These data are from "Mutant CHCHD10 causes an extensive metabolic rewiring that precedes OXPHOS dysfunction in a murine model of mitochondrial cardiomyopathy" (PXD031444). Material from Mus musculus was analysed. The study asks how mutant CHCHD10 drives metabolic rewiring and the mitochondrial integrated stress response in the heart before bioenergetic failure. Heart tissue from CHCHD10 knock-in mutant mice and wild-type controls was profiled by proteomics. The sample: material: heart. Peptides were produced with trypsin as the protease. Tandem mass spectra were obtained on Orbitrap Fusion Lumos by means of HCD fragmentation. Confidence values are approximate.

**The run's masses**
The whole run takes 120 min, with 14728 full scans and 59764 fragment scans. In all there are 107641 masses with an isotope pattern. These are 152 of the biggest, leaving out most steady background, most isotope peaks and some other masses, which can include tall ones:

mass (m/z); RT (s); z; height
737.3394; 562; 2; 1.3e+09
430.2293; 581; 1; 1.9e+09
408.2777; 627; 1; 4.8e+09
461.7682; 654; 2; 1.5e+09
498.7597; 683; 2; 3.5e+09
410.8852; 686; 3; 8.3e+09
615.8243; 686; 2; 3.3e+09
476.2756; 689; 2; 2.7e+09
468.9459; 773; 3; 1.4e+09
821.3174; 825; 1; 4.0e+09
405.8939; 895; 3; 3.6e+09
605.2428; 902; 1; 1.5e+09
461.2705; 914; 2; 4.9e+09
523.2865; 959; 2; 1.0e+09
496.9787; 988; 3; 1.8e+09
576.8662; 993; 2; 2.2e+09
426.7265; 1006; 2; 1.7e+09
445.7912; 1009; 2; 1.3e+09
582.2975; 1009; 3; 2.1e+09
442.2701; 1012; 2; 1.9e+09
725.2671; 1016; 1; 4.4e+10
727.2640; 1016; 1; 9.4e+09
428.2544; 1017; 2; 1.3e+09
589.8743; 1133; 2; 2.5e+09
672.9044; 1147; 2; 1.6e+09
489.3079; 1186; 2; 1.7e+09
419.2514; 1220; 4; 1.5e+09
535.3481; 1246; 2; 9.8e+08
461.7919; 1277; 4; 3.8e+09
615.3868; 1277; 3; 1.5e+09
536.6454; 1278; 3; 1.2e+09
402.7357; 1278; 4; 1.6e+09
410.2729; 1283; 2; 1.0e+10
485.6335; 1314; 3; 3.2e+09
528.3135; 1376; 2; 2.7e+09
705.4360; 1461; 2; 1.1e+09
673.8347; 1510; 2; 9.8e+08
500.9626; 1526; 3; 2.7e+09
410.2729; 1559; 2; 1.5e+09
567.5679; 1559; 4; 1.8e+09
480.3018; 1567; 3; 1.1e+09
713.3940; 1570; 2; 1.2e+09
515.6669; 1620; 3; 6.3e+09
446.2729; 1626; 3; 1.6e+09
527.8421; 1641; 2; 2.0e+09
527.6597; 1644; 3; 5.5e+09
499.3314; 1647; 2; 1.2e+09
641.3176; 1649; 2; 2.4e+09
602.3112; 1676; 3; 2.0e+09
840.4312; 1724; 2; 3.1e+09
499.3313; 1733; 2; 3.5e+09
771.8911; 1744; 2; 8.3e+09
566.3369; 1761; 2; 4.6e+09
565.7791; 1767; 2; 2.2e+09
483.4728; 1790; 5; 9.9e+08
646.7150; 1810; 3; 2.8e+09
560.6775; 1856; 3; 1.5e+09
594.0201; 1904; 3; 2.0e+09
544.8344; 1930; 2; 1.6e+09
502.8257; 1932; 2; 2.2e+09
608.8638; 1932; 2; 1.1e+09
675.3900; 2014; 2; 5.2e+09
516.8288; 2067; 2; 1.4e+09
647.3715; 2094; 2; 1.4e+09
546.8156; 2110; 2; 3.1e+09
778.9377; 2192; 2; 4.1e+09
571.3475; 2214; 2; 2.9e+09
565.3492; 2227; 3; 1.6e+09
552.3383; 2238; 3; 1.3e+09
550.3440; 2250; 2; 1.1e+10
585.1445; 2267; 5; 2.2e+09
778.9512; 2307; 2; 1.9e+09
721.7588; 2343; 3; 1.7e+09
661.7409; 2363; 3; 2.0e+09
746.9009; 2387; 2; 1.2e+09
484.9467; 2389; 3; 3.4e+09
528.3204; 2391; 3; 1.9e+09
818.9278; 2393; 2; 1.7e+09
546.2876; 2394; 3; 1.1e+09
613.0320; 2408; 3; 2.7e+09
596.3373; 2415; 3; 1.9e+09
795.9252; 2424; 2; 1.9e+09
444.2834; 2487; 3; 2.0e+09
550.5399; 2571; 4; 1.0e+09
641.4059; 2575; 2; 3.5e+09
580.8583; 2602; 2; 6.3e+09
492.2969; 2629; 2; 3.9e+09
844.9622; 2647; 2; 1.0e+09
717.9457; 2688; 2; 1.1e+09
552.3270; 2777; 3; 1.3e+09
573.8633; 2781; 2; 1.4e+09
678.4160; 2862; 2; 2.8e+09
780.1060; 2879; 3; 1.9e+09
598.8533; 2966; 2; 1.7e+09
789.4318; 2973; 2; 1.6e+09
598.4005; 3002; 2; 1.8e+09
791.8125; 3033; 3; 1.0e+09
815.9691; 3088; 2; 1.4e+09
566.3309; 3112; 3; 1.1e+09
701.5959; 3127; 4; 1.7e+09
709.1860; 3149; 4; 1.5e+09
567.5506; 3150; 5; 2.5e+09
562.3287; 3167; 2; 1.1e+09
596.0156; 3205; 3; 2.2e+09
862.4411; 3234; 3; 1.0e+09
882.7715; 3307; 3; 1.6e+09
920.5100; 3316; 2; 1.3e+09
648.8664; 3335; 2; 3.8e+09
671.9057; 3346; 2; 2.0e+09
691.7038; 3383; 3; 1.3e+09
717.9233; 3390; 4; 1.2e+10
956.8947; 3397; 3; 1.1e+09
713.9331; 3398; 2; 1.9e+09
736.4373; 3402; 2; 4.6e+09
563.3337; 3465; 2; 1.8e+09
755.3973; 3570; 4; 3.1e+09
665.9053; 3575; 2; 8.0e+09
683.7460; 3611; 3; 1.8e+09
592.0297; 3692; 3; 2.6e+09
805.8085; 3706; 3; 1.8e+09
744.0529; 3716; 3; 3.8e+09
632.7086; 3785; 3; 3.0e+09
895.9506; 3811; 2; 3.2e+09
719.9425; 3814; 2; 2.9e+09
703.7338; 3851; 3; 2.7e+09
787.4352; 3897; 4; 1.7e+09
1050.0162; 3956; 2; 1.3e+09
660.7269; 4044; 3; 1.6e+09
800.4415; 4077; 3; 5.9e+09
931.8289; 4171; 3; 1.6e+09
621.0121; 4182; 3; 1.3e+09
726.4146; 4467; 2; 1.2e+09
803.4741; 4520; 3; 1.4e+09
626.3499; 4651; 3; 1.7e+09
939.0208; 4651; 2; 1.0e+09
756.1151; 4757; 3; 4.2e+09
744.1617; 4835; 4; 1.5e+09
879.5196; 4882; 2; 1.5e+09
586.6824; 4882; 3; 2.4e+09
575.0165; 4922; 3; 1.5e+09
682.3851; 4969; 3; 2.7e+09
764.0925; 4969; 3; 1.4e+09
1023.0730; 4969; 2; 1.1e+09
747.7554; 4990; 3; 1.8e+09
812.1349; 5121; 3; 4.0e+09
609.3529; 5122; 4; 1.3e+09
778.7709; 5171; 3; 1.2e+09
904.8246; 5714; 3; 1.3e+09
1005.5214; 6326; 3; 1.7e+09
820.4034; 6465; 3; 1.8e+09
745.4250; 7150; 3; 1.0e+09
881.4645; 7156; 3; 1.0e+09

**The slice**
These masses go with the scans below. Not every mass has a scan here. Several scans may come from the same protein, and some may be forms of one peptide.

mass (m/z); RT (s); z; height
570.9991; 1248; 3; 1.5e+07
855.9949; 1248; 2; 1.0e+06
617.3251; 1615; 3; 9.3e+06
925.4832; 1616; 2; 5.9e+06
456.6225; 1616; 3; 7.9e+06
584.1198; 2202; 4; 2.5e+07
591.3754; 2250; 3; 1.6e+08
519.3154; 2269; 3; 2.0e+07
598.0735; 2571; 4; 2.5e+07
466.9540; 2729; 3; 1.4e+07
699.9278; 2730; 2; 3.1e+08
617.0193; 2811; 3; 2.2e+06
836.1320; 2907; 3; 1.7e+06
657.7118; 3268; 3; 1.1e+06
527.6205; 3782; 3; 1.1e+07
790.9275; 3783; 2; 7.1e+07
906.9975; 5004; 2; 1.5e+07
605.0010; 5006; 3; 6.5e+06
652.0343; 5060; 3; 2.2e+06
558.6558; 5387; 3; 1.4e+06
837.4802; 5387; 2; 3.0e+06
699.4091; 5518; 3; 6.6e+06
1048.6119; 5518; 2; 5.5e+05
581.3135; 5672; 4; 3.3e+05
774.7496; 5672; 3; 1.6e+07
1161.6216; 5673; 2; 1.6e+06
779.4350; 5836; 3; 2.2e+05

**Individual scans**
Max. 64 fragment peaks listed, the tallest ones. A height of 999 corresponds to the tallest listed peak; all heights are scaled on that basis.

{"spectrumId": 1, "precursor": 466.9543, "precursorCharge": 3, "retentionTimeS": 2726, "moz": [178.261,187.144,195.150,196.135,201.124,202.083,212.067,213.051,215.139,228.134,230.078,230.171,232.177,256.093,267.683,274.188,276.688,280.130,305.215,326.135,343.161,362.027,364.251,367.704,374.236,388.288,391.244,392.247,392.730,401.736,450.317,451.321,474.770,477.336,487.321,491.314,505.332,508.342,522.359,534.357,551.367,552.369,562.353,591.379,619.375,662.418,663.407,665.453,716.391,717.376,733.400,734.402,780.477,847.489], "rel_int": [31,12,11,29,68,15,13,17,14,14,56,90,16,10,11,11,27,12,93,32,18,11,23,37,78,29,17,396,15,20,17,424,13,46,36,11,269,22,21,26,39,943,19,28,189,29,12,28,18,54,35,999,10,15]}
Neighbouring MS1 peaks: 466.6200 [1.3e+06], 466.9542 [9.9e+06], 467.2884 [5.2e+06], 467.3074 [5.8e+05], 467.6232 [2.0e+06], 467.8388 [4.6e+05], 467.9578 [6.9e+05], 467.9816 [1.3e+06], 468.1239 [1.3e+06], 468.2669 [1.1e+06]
Hits:
* (+304.21)-SLNDITK(+304.21) 0.99
Protein: ATP synthase peripheral stalk subunit OSCP, mitochondrial (Atp5po, Q9DB20)
Peak identities: {"IT-28 internal": 187.144, "ND-28 internal": 202.083, "IT internal": 215.139, "LN internal": 228.134, "ND internal": 230.078, "y2-18^2+": 267.683, "y2^2+": 276.688, "intact tag": 305.215, "LND internal": 343.161, "a1": 364.251, "b1": 392.247, "y1": 451.321, "a2": 477.336, "b2-18": 487.321, "b2": 505.332, "y2-18": 534.357, "y2": 552.369, "a3": 591.379, "b3": 619.375, "y3": 665.453, "b4-18": 716.391, "b4-17": 717.376, "b4": 734.402, "y4": 780.477, "b5": 847.489}

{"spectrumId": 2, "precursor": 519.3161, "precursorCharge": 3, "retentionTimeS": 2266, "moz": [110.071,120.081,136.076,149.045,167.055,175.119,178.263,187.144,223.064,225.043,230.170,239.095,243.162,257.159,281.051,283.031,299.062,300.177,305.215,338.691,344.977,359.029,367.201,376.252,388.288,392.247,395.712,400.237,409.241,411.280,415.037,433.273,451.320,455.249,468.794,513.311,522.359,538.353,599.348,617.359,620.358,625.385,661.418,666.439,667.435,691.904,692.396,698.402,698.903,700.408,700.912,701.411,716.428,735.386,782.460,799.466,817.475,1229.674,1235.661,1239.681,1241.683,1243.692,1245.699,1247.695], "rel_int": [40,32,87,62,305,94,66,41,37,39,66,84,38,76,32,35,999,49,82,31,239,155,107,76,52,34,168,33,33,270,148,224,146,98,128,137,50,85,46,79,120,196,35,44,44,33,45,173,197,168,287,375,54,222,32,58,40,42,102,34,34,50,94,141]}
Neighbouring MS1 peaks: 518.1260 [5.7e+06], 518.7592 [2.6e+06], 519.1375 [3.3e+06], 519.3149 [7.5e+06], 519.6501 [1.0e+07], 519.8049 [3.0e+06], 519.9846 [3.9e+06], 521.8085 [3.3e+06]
Hits:
* (+304.21)-QPSVTISSK(+304.21) with an M+1 precursor 0.90
Protein: Neurofilament medium polypeptide (Nefm, P08553)
Peak identities: {"intact tag": 305.215, "b1": 433.273, "y1": 451.320, "y7^2+": 513.311, "y2": 538.353, "b3-18": 599.348, "b3": 617.359, "y3": 625.385, "b4": 716.428, "b5-18": 799.466, "b5": 817.475}

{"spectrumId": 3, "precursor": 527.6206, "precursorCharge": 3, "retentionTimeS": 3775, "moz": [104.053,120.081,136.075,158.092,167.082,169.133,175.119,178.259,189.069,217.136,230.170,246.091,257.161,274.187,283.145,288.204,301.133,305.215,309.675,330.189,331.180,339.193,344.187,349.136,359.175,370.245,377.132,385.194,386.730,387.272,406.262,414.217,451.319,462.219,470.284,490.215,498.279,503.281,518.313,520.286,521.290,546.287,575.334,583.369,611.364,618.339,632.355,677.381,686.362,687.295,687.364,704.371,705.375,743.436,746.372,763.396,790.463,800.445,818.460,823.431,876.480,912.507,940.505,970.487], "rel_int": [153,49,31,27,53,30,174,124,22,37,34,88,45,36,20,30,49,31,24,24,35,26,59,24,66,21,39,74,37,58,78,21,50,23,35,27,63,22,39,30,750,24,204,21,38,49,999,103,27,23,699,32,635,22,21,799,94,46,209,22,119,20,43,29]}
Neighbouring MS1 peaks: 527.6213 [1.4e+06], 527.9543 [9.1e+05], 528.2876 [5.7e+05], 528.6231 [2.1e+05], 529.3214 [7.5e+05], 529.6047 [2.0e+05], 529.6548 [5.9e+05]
Hits:
* (+304.21)-TDPSIMGGMIVR 0.99
Protein: ATP synthase peripheral stalk subunit OSCP, mitochondrial (Atp5po, Q9DB20)
Peak identities: {"immonium M": 104.053, "y1-17": 158.092, "y1": 175.119, "MG internal": 189.069, "MGG internal": 246.091, "y2-17": 257.161, "y2": 274.187, "intact tag": 305.215, "IMGG internal": 359.175, "y3-17": 370.245, "MGGM internal": 377.132, "y3": 387.272, "b1": 406.262, "b2-18": 503.281, "y4": 518.313, "b2": 521.290, "y5": 575.334, "b3": 618.339, "y6": 632.355, "a4": 677.381, "b4-18": 687.364, "b4": 705.375, "y7-17": 746.372, "y7": 763.396, "a5": 790.463, "b5-18": 800.445, "b5": 818.460, "y8": 876.480}

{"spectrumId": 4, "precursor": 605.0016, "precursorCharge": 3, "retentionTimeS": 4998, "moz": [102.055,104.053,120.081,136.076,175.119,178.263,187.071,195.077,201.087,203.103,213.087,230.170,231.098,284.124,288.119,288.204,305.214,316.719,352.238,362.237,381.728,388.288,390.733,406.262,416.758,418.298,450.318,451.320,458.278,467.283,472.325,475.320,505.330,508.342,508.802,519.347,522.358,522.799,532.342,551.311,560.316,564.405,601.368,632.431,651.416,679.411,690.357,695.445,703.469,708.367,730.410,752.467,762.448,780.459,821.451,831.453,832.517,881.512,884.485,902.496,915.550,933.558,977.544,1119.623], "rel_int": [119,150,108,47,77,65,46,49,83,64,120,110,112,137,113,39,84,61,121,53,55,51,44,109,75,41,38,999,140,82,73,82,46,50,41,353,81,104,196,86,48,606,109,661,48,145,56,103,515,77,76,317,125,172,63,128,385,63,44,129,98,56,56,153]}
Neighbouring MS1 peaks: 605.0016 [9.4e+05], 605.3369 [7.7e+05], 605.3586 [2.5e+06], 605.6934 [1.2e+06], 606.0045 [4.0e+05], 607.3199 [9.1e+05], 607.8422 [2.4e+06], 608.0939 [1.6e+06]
Hits:
* (+304.21)-GLGFTMATEEAIIR 0.99
Protein: Major vault protein (Mvp, Q3THX5)
Peak identities: {"immonium E": 102.055, "immonium M": 104.053, "immonium F": 120.081, "y1": 175.119, "y2": 288.204, "intact tag": 305.214, "b1": 362.237, "y4": 472.325, "b2": 475.320, "b3": 532.342, "y5": 601.368, "a4": 651.416, "b4": 679.411, "y6": 730.410, "b5-18": 762.448, "b5": 780.459, "y7": 831.453, "y8-18": 884.485, "y8": 902.496}
Another precursor seems to contribute: (+304.21)-TILAETEGMLK(+304.21)/3 at m/z 605.36, with y1 451.320, b2 519.347, y2 564.405, b3 632.431, y3 695.445, b4 703.469, y4 752.467, y5 881.512, b6 933.558, b8 1119.623

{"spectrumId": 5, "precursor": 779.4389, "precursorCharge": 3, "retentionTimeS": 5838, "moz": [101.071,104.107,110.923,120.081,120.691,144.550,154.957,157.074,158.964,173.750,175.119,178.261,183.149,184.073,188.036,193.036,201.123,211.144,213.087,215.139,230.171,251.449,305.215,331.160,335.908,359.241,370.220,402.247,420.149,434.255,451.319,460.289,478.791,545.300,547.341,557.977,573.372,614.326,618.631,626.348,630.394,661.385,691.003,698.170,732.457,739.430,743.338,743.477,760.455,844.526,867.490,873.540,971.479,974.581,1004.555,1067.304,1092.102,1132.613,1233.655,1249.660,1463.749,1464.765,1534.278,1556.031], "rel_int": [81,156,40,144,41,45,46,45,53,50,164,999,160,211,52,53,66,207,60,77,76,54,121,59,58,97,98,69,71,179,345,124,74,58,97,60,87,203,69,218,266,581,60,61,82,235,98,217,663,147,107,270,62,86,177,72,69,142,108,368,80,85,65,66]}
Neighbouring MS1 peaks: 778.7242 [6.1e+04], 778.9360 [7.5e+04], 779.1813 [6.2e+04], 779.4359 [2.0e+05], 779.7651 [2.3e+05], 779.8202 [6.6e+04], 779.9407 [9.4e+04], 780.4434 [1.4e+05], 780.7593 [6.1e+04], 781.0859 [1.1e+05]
Hits:
* (+304.21)-ELNVITETQC(+57.02)TLGLTALR 0.90
Protein: PHD finger protein 10 (Phf10, Q9D8M7)
Peak identities: {"immonium Q": 101.071, "y1": 175.119, "intact tag": 305.215, "y3": 359.241, "b1": 434.255, "y4": 460.289, "b2": 547.341, "y5": 573.372, "y6": 630.394, "b3": 661.385, "a4": 732.457, "y7": 743.477, "b4": 760.455, "y8": 844.526, "b5": 873.540, "b6": 974.581, "y9": 1004.555, "y10": 1132.613, "y11": 1233.655, "y13": 1463.749}
Another precursor seems to contribute: (+304.21)-SSFLQAVSQLEVEPDINR/3 at m/z 779.42, with y3 402.247, y5 614.326, b3 626.348, b4 739.430, b5 867.490, y8 971.479

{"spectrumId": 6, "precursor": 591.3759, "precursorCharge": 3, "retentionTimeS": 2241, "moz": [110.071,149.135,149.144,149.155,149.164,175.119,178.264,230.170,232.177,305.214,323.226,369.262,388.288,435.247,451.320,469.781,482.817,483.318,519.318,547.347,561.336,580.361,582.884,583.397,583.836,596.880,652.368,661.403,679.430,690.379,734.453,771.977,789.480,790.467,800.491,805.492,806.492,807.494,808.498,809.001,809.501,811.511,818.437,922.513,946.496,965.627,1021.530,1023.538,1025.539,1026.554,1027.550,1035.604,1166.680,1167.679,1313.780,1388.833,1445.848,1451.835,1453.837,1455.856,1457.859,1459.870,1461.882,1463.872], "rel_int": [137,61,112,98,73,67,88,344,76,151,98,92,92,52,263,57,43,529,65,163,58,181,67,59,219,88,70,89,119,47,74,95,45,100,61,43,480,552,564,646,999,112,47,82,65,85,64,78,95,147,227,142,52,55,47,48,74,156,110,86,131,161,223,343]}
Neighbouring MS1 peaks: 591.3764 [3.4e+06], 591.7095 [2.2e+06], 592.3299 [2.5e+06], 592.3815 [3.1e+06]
Hits:
* (+304.21)-K(+304.21)LDQVEK(+304.21) 0.99
Protein: ATP synthase peripheral stalk subunit OSCP, mitochondrial (Atp5po, Q9DB20)
Peak identities: {"intact tag": 305.214, "b1^2+": 369.262, "y1": 451.320, "b3^2+": 483.318, "b4^2+": 547.347, "y2": 580.361, "b5^2+": 596.880, "b6^2+": 661.403, "y3": 679.430, "y4-18": 789.480, "y4-17": 790.467, "y4": 807.494, "y4 isotope": 808.498, "y5": 922.513, "b3": 965.627, "y6": 1035.604}

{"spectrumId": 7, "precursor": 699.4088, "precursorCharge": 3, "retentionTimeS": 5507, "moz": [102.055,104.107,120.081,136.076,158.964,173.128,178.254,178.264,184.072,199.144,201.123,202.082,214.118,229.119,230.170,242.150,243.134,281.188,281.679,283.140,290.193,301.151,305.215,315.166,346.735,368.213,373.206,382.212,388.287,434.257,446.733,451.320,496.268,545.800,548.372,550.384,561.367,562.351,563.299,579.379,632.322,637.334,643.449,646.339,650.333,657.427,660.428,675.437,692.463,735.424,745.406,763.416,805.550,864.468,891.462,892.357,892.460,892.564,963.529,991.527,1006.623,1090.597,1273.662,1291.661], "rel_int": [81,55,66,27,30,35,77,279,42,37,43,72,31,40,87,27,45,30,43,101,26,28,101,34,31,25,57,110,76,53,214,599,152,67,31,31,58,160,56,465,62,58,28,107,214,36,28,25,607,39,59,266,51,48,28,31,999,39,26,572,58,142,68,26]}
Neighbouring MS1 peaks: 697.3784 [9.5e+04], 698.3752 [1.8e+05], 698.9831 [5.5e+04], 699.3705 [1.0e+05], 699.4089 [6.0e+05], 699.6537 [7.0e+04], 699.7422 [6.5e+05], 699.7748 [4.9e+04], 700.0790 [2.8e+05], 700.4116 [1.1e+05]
Hits:
* (+304.21)-EESLEVVNSILQK(+304.21) 0.99
Protein: Cytosolic 5'-nucleotidase 3A (Nt5c3a, Q9D020)
Peak identities: {"immonium E": 102.055, "SL-28 internal": 173.128, "NS-18 internal": 184.072, "VV internal": 199.144, "SL internal": 201.123, "NS internal": 202.082, "VN internal": 214.118, "EV internal": 229.119, "LQ internal": 242.150, "LE internal": 243.134, "y2-17^2+": 281.679, "VNS-18 internal": 283.140, "y2^2+": 290.193, "VNS internal": 301.151, "intact tag": 305.215, "NSI internal": 315.166, "y3^2+": 346.735, "b1": 434.257, "y1": 451.320, "y2-18": 561.367, "y2-17": 562.351, "b2": 563.299, "y2": 579.379, "b3-18": 632.322, "b3": 650.333, "y3-17": 675.437, "y3": 692.463, "a4": 735.424, "b4-18": 745.406, "b4": 763.416, "y4": 805.550, "a5": 864.468, "b5": 892.460, "a6": 963.529, "b6": 991.527, "y6": 1006.623, "b7": 1090.597, "b9-18": 1273.662, "b9": 1291.661}

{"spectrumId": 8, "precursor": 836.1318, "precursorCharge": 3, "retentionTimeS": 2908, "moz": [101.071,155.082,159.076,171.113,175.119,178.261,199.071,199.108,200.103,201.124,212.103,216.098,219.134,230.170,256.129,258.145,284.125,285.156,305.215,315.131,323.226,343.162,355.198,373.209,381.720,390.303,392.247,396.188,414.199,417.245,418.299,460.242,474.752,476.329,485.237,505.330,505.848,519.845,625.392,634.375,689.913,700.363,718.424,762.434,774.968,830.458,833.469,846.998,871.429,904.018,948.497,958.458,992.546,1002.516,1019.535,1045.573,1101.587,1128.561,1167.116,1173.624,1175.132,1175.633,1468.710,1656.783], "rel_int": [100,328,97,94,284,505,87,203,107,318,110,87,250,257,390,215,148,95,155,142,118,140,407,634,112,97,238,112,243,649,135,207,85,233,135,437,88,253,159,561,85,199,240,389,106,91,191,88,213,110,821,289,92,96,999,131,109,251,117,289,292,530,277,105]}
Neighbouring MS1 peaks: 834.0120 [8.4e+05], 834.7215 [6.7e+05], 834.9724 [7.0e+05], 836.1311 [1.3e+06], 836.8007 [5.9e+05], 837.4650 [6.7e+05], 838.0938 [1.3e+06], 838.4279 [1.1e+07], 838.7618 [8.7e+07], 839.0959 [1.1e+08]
Hits:
* (+304.21)-LK(+304.21)TSPNEGLSGNPADLER 0.99
Protein: Plasma membrane calcium-transporting ATPase 1 (Atp2b1, G5E829)
Peak identities: {"y1": 175.119, "GLS internal": 258.145, "PAD internal": 284.125, "intact tag": 305.215, "a1": 390.303, "NEGL internal": 414.199, "y3": 417.245, "b1": 418.299, "b3^2+": 476.329, "b4^2+": 519.845, "b6^2+": 625.392, "b7^2+": 689.913, "y6": 700.363, "b8^2+": 718.424, "b9^2+": 774.968, "parent-17^3+": 830.458, "b11^2+": 846.998, "y8": 871.429, "b12^2+": 904.018, "y9": 958.458, "b15^2+": 1045.573, "y11": 1128.561, "y14": 1468.710, "y16": 1656.783}
Another precursor seems to contribute: (+304.21)-SLEQADAPTSQAGGVEAQSPGTV/3 at m/z 835.42, with y2 219.134, y4 373.209, y5 460.242, b2 505.330, b3 634.375, b4 762.434, b5 833.469, b6 948.497, b7 1019.535

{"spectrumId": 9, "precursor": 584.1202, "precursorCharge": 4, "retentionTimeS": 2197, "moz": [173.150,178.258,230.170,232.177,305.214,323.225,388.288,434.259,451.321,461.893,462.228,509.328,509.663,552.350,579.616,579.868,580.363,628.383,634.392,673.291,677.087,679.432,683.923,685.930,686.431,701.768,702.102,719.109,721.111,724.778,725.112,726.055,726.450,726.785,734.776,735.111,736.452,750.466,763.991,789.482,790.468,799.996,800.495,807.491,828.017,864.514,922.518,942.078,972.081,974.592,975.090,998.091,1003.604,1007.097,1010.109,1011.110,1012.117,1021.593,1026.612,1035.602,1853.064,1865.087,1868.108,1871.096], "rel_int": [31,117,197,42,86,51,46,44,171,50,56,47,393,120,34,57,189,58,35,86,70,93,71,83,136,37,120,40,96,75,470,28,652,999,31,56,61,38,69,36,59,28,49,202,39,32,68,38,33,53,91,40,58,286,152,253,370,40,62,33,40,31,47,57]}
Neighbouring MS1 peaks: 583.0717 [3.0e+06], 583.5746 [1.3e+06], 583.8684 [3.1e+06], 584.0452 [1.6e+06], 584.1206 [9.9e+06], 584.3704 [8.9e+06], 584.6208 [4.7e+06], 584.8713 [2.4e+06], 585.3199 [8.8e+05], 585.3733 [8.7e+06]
Relative to scan 6, the neutral mass is about 561.35 Da heavier. Recurring here: that scan's y1, y2, y3, y4, y5 and y6. Moved by the same mass, divided by the ion's charge: that scan's b3^2+ to 763.991 (b5^2+ here), b4^2+ to 828.017 (b6^2+ here), b6^2+ to 942.078 (b8^2+ here).
Hits:
* (+304.21)-EK(+304.21)K(+304.21)LDQVEK(+304.21) 0.99
Protein: ATP synthase peripheral stalk subunit OSCP, mitochondrial (Atp5po, Q9DB20)
Peak identities: {"intact tag": 305.214, "b1": 434.259, "y1": 451.321, "b5^3+": 509.663, "b6^3+": 552.350, "parent-18^4+": 579.616, "parent-17^4+": 579.868, "y2": 580.363, "b8^3+": 628.383, "y3": 679.432, "b5^2+": 763.991, "y4-18": 789.482, "y4-17": 790.468, "y4": 807.491, "b6^2+": 828.017, "y5": 922.518, "b8^2+": 942.078, "y6": 1035.602}

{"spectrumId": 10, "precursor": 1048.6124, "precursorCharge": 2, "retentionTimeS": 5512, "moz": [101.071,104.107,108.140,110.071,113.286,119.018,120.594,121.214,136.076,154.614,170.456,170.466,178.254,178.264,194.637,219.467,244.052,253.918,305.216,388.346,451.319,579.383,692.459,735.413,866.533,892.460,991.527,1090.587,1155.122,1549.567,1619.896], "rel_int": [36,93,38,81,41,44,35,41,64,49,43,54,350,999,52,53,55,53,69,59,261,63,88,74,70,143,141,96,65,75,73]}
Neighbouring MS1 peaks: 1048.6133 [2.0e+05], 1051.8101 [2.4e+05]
The same neutral mass as scan 7, at another charge and at about the same time. Recurring here: that scan's b5, b6, b7, y1, y2 and y3.
Hits:
* (+304.21)-EESLEVVNSILQK(+304.21) 0.99
Protein: Cytosolic 5'-nucleotidase 3A (Nt5c3a, Q9D020)
Peak identities: {"immonium Q": 101.071, "intact tag": 305.216, "y1": 451.319, "y2": 579.383, "y3": 692.459, "b5": 892.460, "b6": 991.527, "b7": 1090.587}

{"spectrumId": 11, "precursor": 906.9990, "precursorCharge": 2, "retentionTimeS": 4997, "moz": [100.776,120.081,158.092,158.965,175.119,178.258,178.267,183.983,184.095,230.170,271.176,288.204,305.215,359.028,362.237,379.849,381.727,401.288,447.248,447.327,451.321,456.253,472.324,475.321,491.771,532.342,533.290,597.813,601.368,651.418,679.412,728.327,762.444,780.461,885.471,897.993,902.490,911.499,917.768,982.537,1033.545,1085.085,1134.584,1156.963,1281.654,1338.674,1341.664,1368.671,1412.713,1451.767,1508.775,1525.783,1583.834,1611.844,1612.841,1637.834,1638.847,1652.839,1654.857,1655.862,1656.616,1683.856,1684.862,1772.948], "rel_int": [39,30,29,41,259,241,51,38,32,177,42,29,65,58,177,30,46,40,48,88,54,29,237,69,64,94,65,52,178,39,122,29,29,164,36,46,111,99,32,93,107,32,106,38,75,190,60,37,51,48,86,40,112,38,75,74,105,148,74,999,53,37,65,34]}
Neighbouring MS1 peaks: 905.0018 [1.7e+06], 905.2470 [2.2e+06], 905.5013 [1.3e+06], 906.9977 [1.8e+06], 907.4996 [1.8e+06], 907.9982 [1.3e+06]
Same neutral mass as scan 4, at another charge and at about the same time. Shared peaks include scan 4's b3, b4, b5, y1, y2, y4, y5 and y8.
Hits:
* (+304.21)-GLGFTMATEEAIIR 0.99
Protein: Major vault protein (Mvp, Q3THX5)
Peak identities: {"immonium F": 120.081, "y1-17": 158.092, "y1": 175.119, "y2-17": 271.176, "y2": 288.204, "intact tag": 305.215, "b1": 362.237, "y3": 401.288, "a2": 447.327, "y4": 472.324, "b2": 475.321, "b3": 532.342, "y5": 601.368, "a4": 651.418, "b4": 679.412, "b5-18": 762.444, "b5": 780.461, "y8-17": 885.471, "parent-18^2+": 897.993, "y8": 902.490, "b6": 911.499, "b7": 982.537, "y9": 1033.545, "y10": 1134.584, "y11": 1281.654, "y12": 1338.674, "b10": 1341.664, "b11": 1412.713, "y13": 1451.767, "b12": 1525.783}

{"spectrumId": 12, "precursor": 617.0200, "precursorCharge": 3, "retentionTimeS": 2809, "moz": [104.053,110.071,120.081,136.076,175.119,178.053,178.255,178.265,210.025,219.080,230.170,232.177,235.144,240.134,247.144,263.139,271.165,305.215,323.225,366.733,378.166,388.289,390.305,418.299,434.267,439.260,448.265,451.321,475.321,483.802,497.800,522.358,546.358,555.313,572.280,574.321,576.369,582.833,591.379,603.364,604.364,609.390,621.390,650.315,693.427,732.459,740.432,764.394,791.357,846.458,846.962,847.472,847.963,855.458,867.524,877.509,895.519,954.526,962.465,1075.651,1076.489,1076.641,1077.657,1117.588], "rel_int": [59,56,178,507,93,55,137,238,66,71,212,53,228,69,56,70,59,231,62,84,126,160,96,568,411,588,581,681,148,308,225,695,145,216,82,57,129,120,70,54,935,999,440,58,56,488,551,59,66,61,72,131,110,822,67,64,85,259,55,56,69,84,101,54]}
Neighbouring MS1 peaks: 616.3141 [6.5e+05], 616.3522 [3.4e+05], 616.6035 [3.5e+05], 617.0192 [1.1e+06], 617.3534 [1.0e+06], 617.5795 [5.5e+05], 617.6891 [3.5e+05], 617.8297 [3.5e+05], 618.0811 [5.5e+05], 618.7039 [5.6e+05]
Hits:
* IGEK(+304.21)YVDMSAK(+304.21) 0.99
Protein: ATP synthase peripheral stalk subunit OSCP, mitochondrial (Atp5po, Q9DB20)
Peak identities: {"immonium M": 104.053, "immonium Y": 136.076, "MS internal": 219.080, "YV-28 internal": 235.144, "YV internal": 263.139, "intact tag": 305.215, "b4^2+": 366.733, "YVD internal": 378.166, "b5-18^2+": 439.260, "b5^2+": 448.265, "y1": 451.321, "b6^2+": 497.800, "y2": 522.358, "b7^2+": 555.313, "y3-18": 591.379, "y3": 609.390, "b4": 732.459, "y4": 740.432, "y5": 855.458, "a5": 867.524, "b5-18": 877.509, "b5": 895.519, "y6": 954.526, "y7": 1117.588}

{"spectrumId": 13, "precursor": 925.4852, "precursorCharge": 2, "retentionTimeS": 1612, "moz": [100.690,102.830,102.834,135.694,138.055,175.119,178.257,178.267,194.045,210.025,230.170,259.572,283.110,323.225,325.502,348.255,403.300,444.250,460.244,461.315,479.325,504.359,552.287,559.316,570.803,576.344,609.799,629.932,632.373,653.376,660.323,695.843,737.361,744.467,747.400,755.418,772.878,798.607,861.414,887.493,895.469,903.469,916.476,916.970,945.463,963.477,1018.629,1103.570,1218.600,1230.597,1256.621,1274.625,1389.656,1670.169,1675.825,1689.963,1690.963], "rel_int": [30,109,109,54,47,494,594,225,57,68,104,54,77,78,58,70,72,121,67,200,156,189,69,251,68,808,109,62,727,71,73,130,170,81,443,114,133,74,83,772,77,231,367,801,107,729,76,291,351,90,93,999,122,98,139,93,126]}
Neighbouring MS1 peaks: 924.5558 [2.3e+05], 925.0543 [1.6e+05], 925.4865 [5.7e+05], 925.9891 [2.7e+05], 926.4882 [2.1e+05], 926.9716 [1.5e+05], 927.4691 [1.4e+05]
Hits:
* (+304.21)-RDPVDTDDTATALR 0.99
Protein: Peroxisomal coenzyme A diphosphatase NUDT7 (Nudt7, Q99P30)
Peak identities: {"y1": 175.119, "b1": 461.315, "b7^2+": 552.287, "b2-17": 559.316, "b2": 576.344, "b8^2+": 609.799, "y6": 632.373, "b9^2+": 660.323, "b10^2+": 695.843, "b11-18^2+": 737.361, "y7": 747.400, "b12-18^2+": 772.878, "b5": 887.493, "parent-18^2+": 916.476, "parent-17^2+": 916.970, "y9-18": 945.463, "y9": 963.477, "b7": 1103.570, "b8": 1218.600, "y12-18": 1256.621, "y12": 1274.625, "y13": 1389.656}

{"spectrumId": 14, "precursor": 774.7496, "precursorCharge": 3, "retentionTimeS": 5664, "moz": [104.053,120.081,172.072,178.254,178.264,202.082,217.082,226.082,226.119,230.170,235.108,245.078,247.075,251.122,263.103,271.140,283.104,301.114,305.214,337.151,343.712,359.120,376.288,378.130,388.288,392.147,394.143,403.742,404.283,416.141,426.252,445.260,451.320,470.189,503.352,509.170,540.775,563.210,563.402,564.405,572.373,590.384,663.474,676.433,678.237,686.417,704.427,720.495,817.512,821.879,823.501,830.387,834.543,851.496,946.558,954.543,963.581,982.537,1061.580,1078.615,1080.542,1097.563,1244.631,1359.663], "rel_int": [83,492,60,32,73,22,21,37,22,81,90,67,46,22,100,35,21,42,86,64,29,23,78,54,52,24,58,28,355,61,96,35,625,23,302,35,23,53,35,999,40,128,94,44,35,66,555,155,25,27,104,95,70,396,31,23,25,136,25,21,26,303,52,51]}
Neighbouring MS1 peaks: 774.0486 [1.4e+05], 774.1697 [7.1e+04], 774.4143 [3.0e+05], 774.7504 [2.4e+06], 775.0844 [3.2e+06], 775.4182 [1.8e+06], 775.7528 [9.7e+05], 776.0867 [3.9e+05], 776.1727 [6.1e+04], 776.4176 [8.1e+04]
Hits:
* (+304.21)-VVSNFMDFDENGVLK(+304.21) 0.99
Protein: Cytosolic 5'-nucleotidase 3A (Nt5c3a, Q9D020)
Peak identities: {"immonium M": 104.053, "immonium F": 120.081, "NG internal": 172.072, "SN internal": 202.082, "DE-28 internal": 217.082, "DF-28 internal": 235.108, "DE internal": 245.078, "MD internal": 247.075, "DF internal": 263.103, "NGV internal": 271.140, "ENG-18 internal": 283.104, "ENG internal": 301.114, "intact tag": 305.214, "DEN internal": 359.120, "a1": 376.288, "DFD internal": 378.130, "FDE internal": 392.147, "FMD internal": 394.143, "b1": 404.283, "DENG internal": 416.141, "y1": 451.320, "b2": 503.352, "MDFD internal": 509.170, "y2": 564.405, "b3-18": 572.373, "b3": 590.384, "y3": 663.474, "a4": 676.433, "b4-18": 686.417, "b4": 704.427, "y4": 720.495, "y5-17": 817.512, "a5": 823.501, "y5": 834.543, "b5": 851.496, "y6-17": 946.558, "a6": 954.543, "y6": 963.581, "b6": 982.537, "y7-17": 1061.580, "y7": 1078.615, "b7-17": 1080.542, "b7": 1097.563, "b8": 1244.631, "b9": 1359.663}

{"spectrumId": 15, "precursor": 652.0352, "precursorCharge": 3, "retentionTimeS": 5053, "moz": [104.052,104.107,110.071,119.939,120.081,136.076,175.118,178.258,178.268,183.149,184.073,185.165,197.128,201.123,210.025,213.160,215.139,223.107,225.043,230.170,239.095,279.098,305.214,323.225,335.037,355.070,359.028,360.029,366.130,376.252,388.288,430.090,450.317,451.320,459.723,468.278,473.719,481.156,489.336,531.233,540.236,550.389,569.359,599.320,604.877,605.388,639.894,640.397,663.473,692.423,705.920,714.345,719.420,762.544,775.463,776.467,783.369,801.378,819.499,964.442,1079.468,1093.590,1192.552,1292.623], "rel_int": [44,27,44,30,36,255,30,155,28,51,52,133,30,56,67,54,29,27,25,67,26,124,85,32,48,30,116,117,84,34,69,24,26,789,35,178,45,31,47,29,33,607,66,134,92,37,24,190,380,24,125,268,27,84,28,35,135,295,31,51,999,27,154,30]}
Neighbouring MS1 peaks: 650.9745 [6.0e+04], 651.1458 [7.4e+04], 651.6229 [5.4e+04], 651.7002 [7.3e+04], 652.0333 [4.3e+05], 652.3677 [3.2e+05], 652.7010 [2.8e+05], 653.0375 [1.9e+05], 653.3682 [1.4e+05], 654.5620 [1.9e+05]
Hits:
* (+304.21)-YMDSYDIVLVK(+304.21) 0.99
Protein: Cytosolic 5'-nucleotidase 3A (Nt5c3a, Q9D020)
Peak identities: {"immonium M": 104.052, "immonium Y": 136.076, "IV-28 internal": 185.165, "IV internal": 213.160, "YD internal": 279.098, "intact tag": 305.214, "DSY internal": 366.130, "y1": 451.320, "b1": 468.278, "DSYD internal": 481.156, "y2": 550.389, "b2": 599.320, "y3": 663.473, "b3": 714.345, "y4": 762.544, "b4-18": 783.369, "b4": 801.378, "b5": 964.442, "b6": 1079.468, "b7": 1192.552}

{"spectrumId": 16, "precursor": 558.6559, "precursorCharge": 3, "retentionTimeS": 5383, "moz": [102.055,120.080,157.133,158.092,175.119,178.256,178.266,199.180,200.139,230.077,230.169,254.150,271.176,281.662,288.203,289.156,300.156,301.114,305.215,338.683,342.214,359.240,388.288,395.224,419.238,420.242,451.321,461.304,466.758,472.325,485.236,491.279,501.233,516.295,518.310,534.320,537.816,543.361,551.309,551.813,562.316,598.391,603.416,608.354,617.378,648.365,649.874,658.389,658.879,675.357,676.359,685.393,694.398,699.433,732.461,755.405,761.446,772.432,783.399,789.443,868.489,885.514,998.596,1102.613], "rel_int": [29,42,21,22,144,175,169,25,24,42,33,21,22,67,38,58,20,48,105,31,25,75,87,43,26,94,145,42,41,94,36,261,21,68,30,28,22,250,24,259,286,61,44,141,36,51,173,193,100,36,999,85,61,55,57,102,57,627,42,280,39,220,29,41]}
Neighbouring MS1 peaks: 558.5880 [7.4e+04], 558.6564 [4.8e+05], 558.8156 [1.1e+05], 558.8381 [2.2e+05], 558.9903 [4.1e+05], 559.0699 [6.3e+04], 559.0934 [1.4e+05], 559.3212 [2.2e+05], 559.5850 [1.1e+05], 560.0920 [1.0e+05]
Hits:
* (+304.21)-DAANLLNDALAIR 0.99
Protein: Kinesin light chain 1 (Klc1, O88447)
Peak identities: {"y1-17": 158.092, "y1": 175.119, "ND internal": 230.077, "y2-17": 271.176, "y2": 288.203, "DAL internal": 300.156, "NDA internal": 301.114, "intact tag": 305.215, "y3-17": 342.214, "y3": 359.240, "b1": 420.242, "y4": 472.325, "b2": 491.279, "a3": 534.320, "y5": 543.361, "b3": 562.316, "a4": 648.365, "y6": 658.389, "b4": 676.359, "y7-17": 755.405, "a5": 761.446, "y7": 772.432, "b5": 789.443, "y8-17": 868.489, "y8": 885.514, "y9": 998.596}

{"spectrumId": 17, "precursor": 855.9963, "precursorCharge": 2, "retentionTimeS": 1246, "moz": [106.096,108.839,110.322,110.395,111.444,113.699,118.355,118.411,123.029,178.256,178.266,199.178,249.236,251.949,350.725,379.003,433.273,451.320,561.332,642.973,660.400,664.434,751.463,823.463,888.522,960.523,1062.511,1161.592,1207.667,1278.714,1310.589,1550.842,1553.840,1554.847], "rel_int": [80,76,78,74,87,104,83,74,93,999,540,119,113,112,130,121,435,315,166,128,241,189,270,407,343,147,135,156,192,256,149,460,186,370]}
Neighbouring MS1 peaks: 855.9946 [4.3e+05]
Hits:
* (+304.21)-QAGVYHSNVK(+304.21) 0.99
Protein: Cytosolic 5'-nucleotidase 3A (Nt5c3a, Q9D020)
Peak identities: {"b1": 433.273, "y1": 451.320, "b3": 561.332, "b4": 660.400, "y3": 664.434, "y4": 751.463, "b5": 823.463, "y5": 888.522, "b6": 960.523, "b8": 1161.592, "y8": 1207.667, "y9": 1278.714}

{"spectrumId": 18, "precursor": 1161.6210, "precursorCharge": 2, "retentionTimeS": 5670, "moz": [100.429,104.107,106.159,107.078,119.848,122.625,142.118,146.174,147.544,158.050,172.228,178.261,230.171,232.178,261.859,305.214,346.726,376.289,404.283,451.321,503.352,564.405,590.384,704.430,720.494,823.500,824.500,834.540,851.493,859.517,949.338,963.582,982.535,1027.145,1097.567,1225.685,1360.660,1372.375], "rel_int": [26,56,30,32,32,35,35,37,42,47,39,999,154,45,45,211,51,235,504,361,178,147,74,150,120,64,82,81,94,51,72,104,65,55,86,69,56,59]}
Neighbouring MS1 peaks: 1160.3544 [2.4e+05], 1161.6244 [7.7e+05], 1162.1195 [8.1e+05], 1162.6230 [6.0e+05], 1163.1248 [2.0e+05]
Same neutral mass as scan 14, in a different charge state and at about the same time. Recurring here: that scan's b5, b6, b7, y1, y2, y4, y5 and y6.
Hits:
* (+304.21)-VVSNFMDFDENGVLK(+304.21) 0.99
Protein: Cytosolic 5'-nucleotidase 3A (Nt5c3a, Q9D020)
Peak identities: {"intact tag": 305.214, "a1": 376.289, "b1": 404.283, "y1": 451.321, "b2": 503.352, "y2": 564.405, "b3": 590.384, "b4": 704.430, "y4": 720.494, "a5": 823.500, "y5": 834.540, "b5": 851.493, "y6": 963.582, "b6": 982.535, "b7": 1097.567, "y8": 1225.685}

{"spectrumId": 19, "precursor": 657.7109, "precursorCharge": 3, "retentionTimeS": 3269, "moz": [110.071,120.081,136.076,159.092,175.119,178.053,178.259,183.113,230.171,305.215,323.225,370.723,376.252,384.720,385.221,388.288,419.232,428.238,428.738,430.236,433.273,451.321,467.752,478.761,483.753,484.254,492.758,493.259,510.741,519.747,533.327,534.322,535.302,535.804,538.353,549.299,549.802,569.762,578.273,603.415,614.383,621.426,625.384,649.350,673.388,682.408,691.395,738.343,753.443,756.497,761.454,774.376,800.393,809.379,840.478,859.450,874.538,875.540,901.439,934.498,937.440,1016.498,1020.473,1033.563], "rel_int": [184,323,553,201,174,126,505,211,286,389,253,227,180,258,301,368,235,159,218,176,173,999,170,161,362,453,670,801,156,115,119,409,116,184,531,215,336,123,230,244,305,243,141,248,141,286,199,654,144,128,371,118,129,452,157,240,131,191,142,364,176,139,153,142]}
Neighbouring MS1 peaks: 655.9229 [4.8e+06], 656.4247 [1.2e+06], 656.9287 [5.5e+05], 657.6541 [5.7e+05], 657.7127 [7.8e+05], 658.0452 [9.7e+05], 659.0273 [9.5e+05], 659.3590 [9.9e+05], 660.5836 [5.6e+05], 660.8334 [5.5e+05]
Hits:
* (+304.21)-QTPHSEIIFYK(+304.21) 0.99
Protein: Set1/Ash2 histone methyltransferase complex subunit ASH2 (Ash2l, Q91X20)
Peak identities: {"immonium H": 110.071, "immonium F": 120.081, "immonium Y": 136.076, "intact tag": 305.215, "b4^2+": 384.720, "b5-18^2+": 419.232, "b5^2+": 428.238, "b1": 433.273, "y1": 451.321, "b6-18^2+": 483.753, "b6^2+": 492.758, "b6^2+ isotope": 493.259, "b2": 534.322, "b7^2+": 549.299, "y2": 614.383, "y3": 761.454, "y4": 874.538}

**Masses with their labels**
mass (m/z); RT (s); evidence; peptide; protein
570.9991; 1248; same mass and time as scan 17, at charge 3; (+304.21)-QAGVYHSNVK(+304.21); Nt5c3a
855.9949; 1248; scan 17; (+304.21)-QAGVYHSNVK(+304.21); Nt5c3a
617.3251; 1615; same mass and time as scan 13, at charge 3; (+304.21)-RDPVDTDDTATALR; Nudt7
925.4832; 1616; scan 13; (+304.21)-RDPVDTDDTATALR; Nudt7
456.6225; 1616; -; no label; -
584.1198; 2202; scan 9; (+304.21)-EK(+304.21)K(+304.21)LDQVEK(+304.21); Atp5po
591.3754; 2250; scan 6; (+304.21)-K(+304.21)LDQVEK(+304.21); Atp5po
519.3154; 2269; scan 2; (+304.21)-QPSVTISSK(+304.21) with an M+1 precursor; Nefm
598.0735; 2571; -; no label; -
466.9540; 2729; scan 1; (+304.21)-SLNDITK(+304.21); Atp5po
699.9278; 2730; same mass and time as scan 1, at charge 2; (+304.21)-SLNDITK(+304.21); Atp5po
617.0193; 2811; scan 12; IGEK(+304.21)YVDMSAK(+304.21); Atp5po
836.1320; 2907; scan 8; (+304.21)-LK(+304.21)TSPNEGLSGNPADLER; Atp2b1
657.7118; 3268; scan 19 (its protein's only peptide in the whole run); (+304.21)-QTPHSEIIFYK(+304.21); Ash2l (rests on one peptide)
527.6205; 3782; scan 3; (+304.21)-TDPSIMGGMIVR; Atp5po
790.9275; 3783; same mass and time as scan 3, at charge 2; (+304.21)-TDPSIMGGMIVR; Atp5po
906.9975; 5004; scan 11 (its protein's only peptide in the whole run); (+304.21)-GLGFTMATEEAIIR; Mvp (rests on one peptide)
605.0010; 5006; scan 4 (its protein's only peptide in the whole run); (+304.21)-GLGFTMATEEAIIR; Mvp (rests on one peptide)
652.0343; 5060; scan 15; (+304.21)-YMDSYDIVLVK(+304.21); Nt5c3a
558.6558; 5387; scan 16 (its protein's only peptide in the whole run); (+304.21)-DAANLLNDALAIR; Klc1 (rests on one peptide)
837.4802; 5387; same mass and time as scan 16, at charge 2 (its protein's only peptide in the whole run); (+304.21)-DAANLLNDALAIR; Klc1 (rests on one peptide)
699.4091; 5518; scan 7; (+304.21)-EESLEVVNSILQK(+304.21); Nt5c3a
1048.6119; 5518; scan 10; (+304.21)-EESLEVVNSILQK(+304.21); Nt5c3a
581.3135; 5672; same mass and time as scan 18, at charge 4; (+304.21)-VVSNFMDFDENGVLK(+304.21); Nt5c3a
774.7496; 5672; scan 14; (+304.21)-VVSNFMDFDENGVLK(+304.21); Nt5c3a
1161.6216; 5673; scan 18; (+304.21)-VVSNFMDFDENGVLK(+304.21); Nt5c3a
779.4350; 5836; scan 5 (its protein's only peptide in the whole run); (+304.21)-ELNVITETQC(+57.02)TLGLTALR; Phf10 (rests on one peptide)

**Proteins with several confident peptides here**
- Scans 1, 3, 6, 9 and 12: 5 peptides of ATP synthase peripheral stalk subunit OSCP, mitochondrial (Atp5po, Q9DB20). These scans cover residues 52-60, 91-97 and 177-199 of its 213 residues.
- Scans 7, 10, 14, 15, 17 and 18: 4 peptides of Cytosolic 5'-nucleotidase 3A (Nt5c3a, Q9D020). These scans cover residues 211-235 and 306-329 of its 331 residues.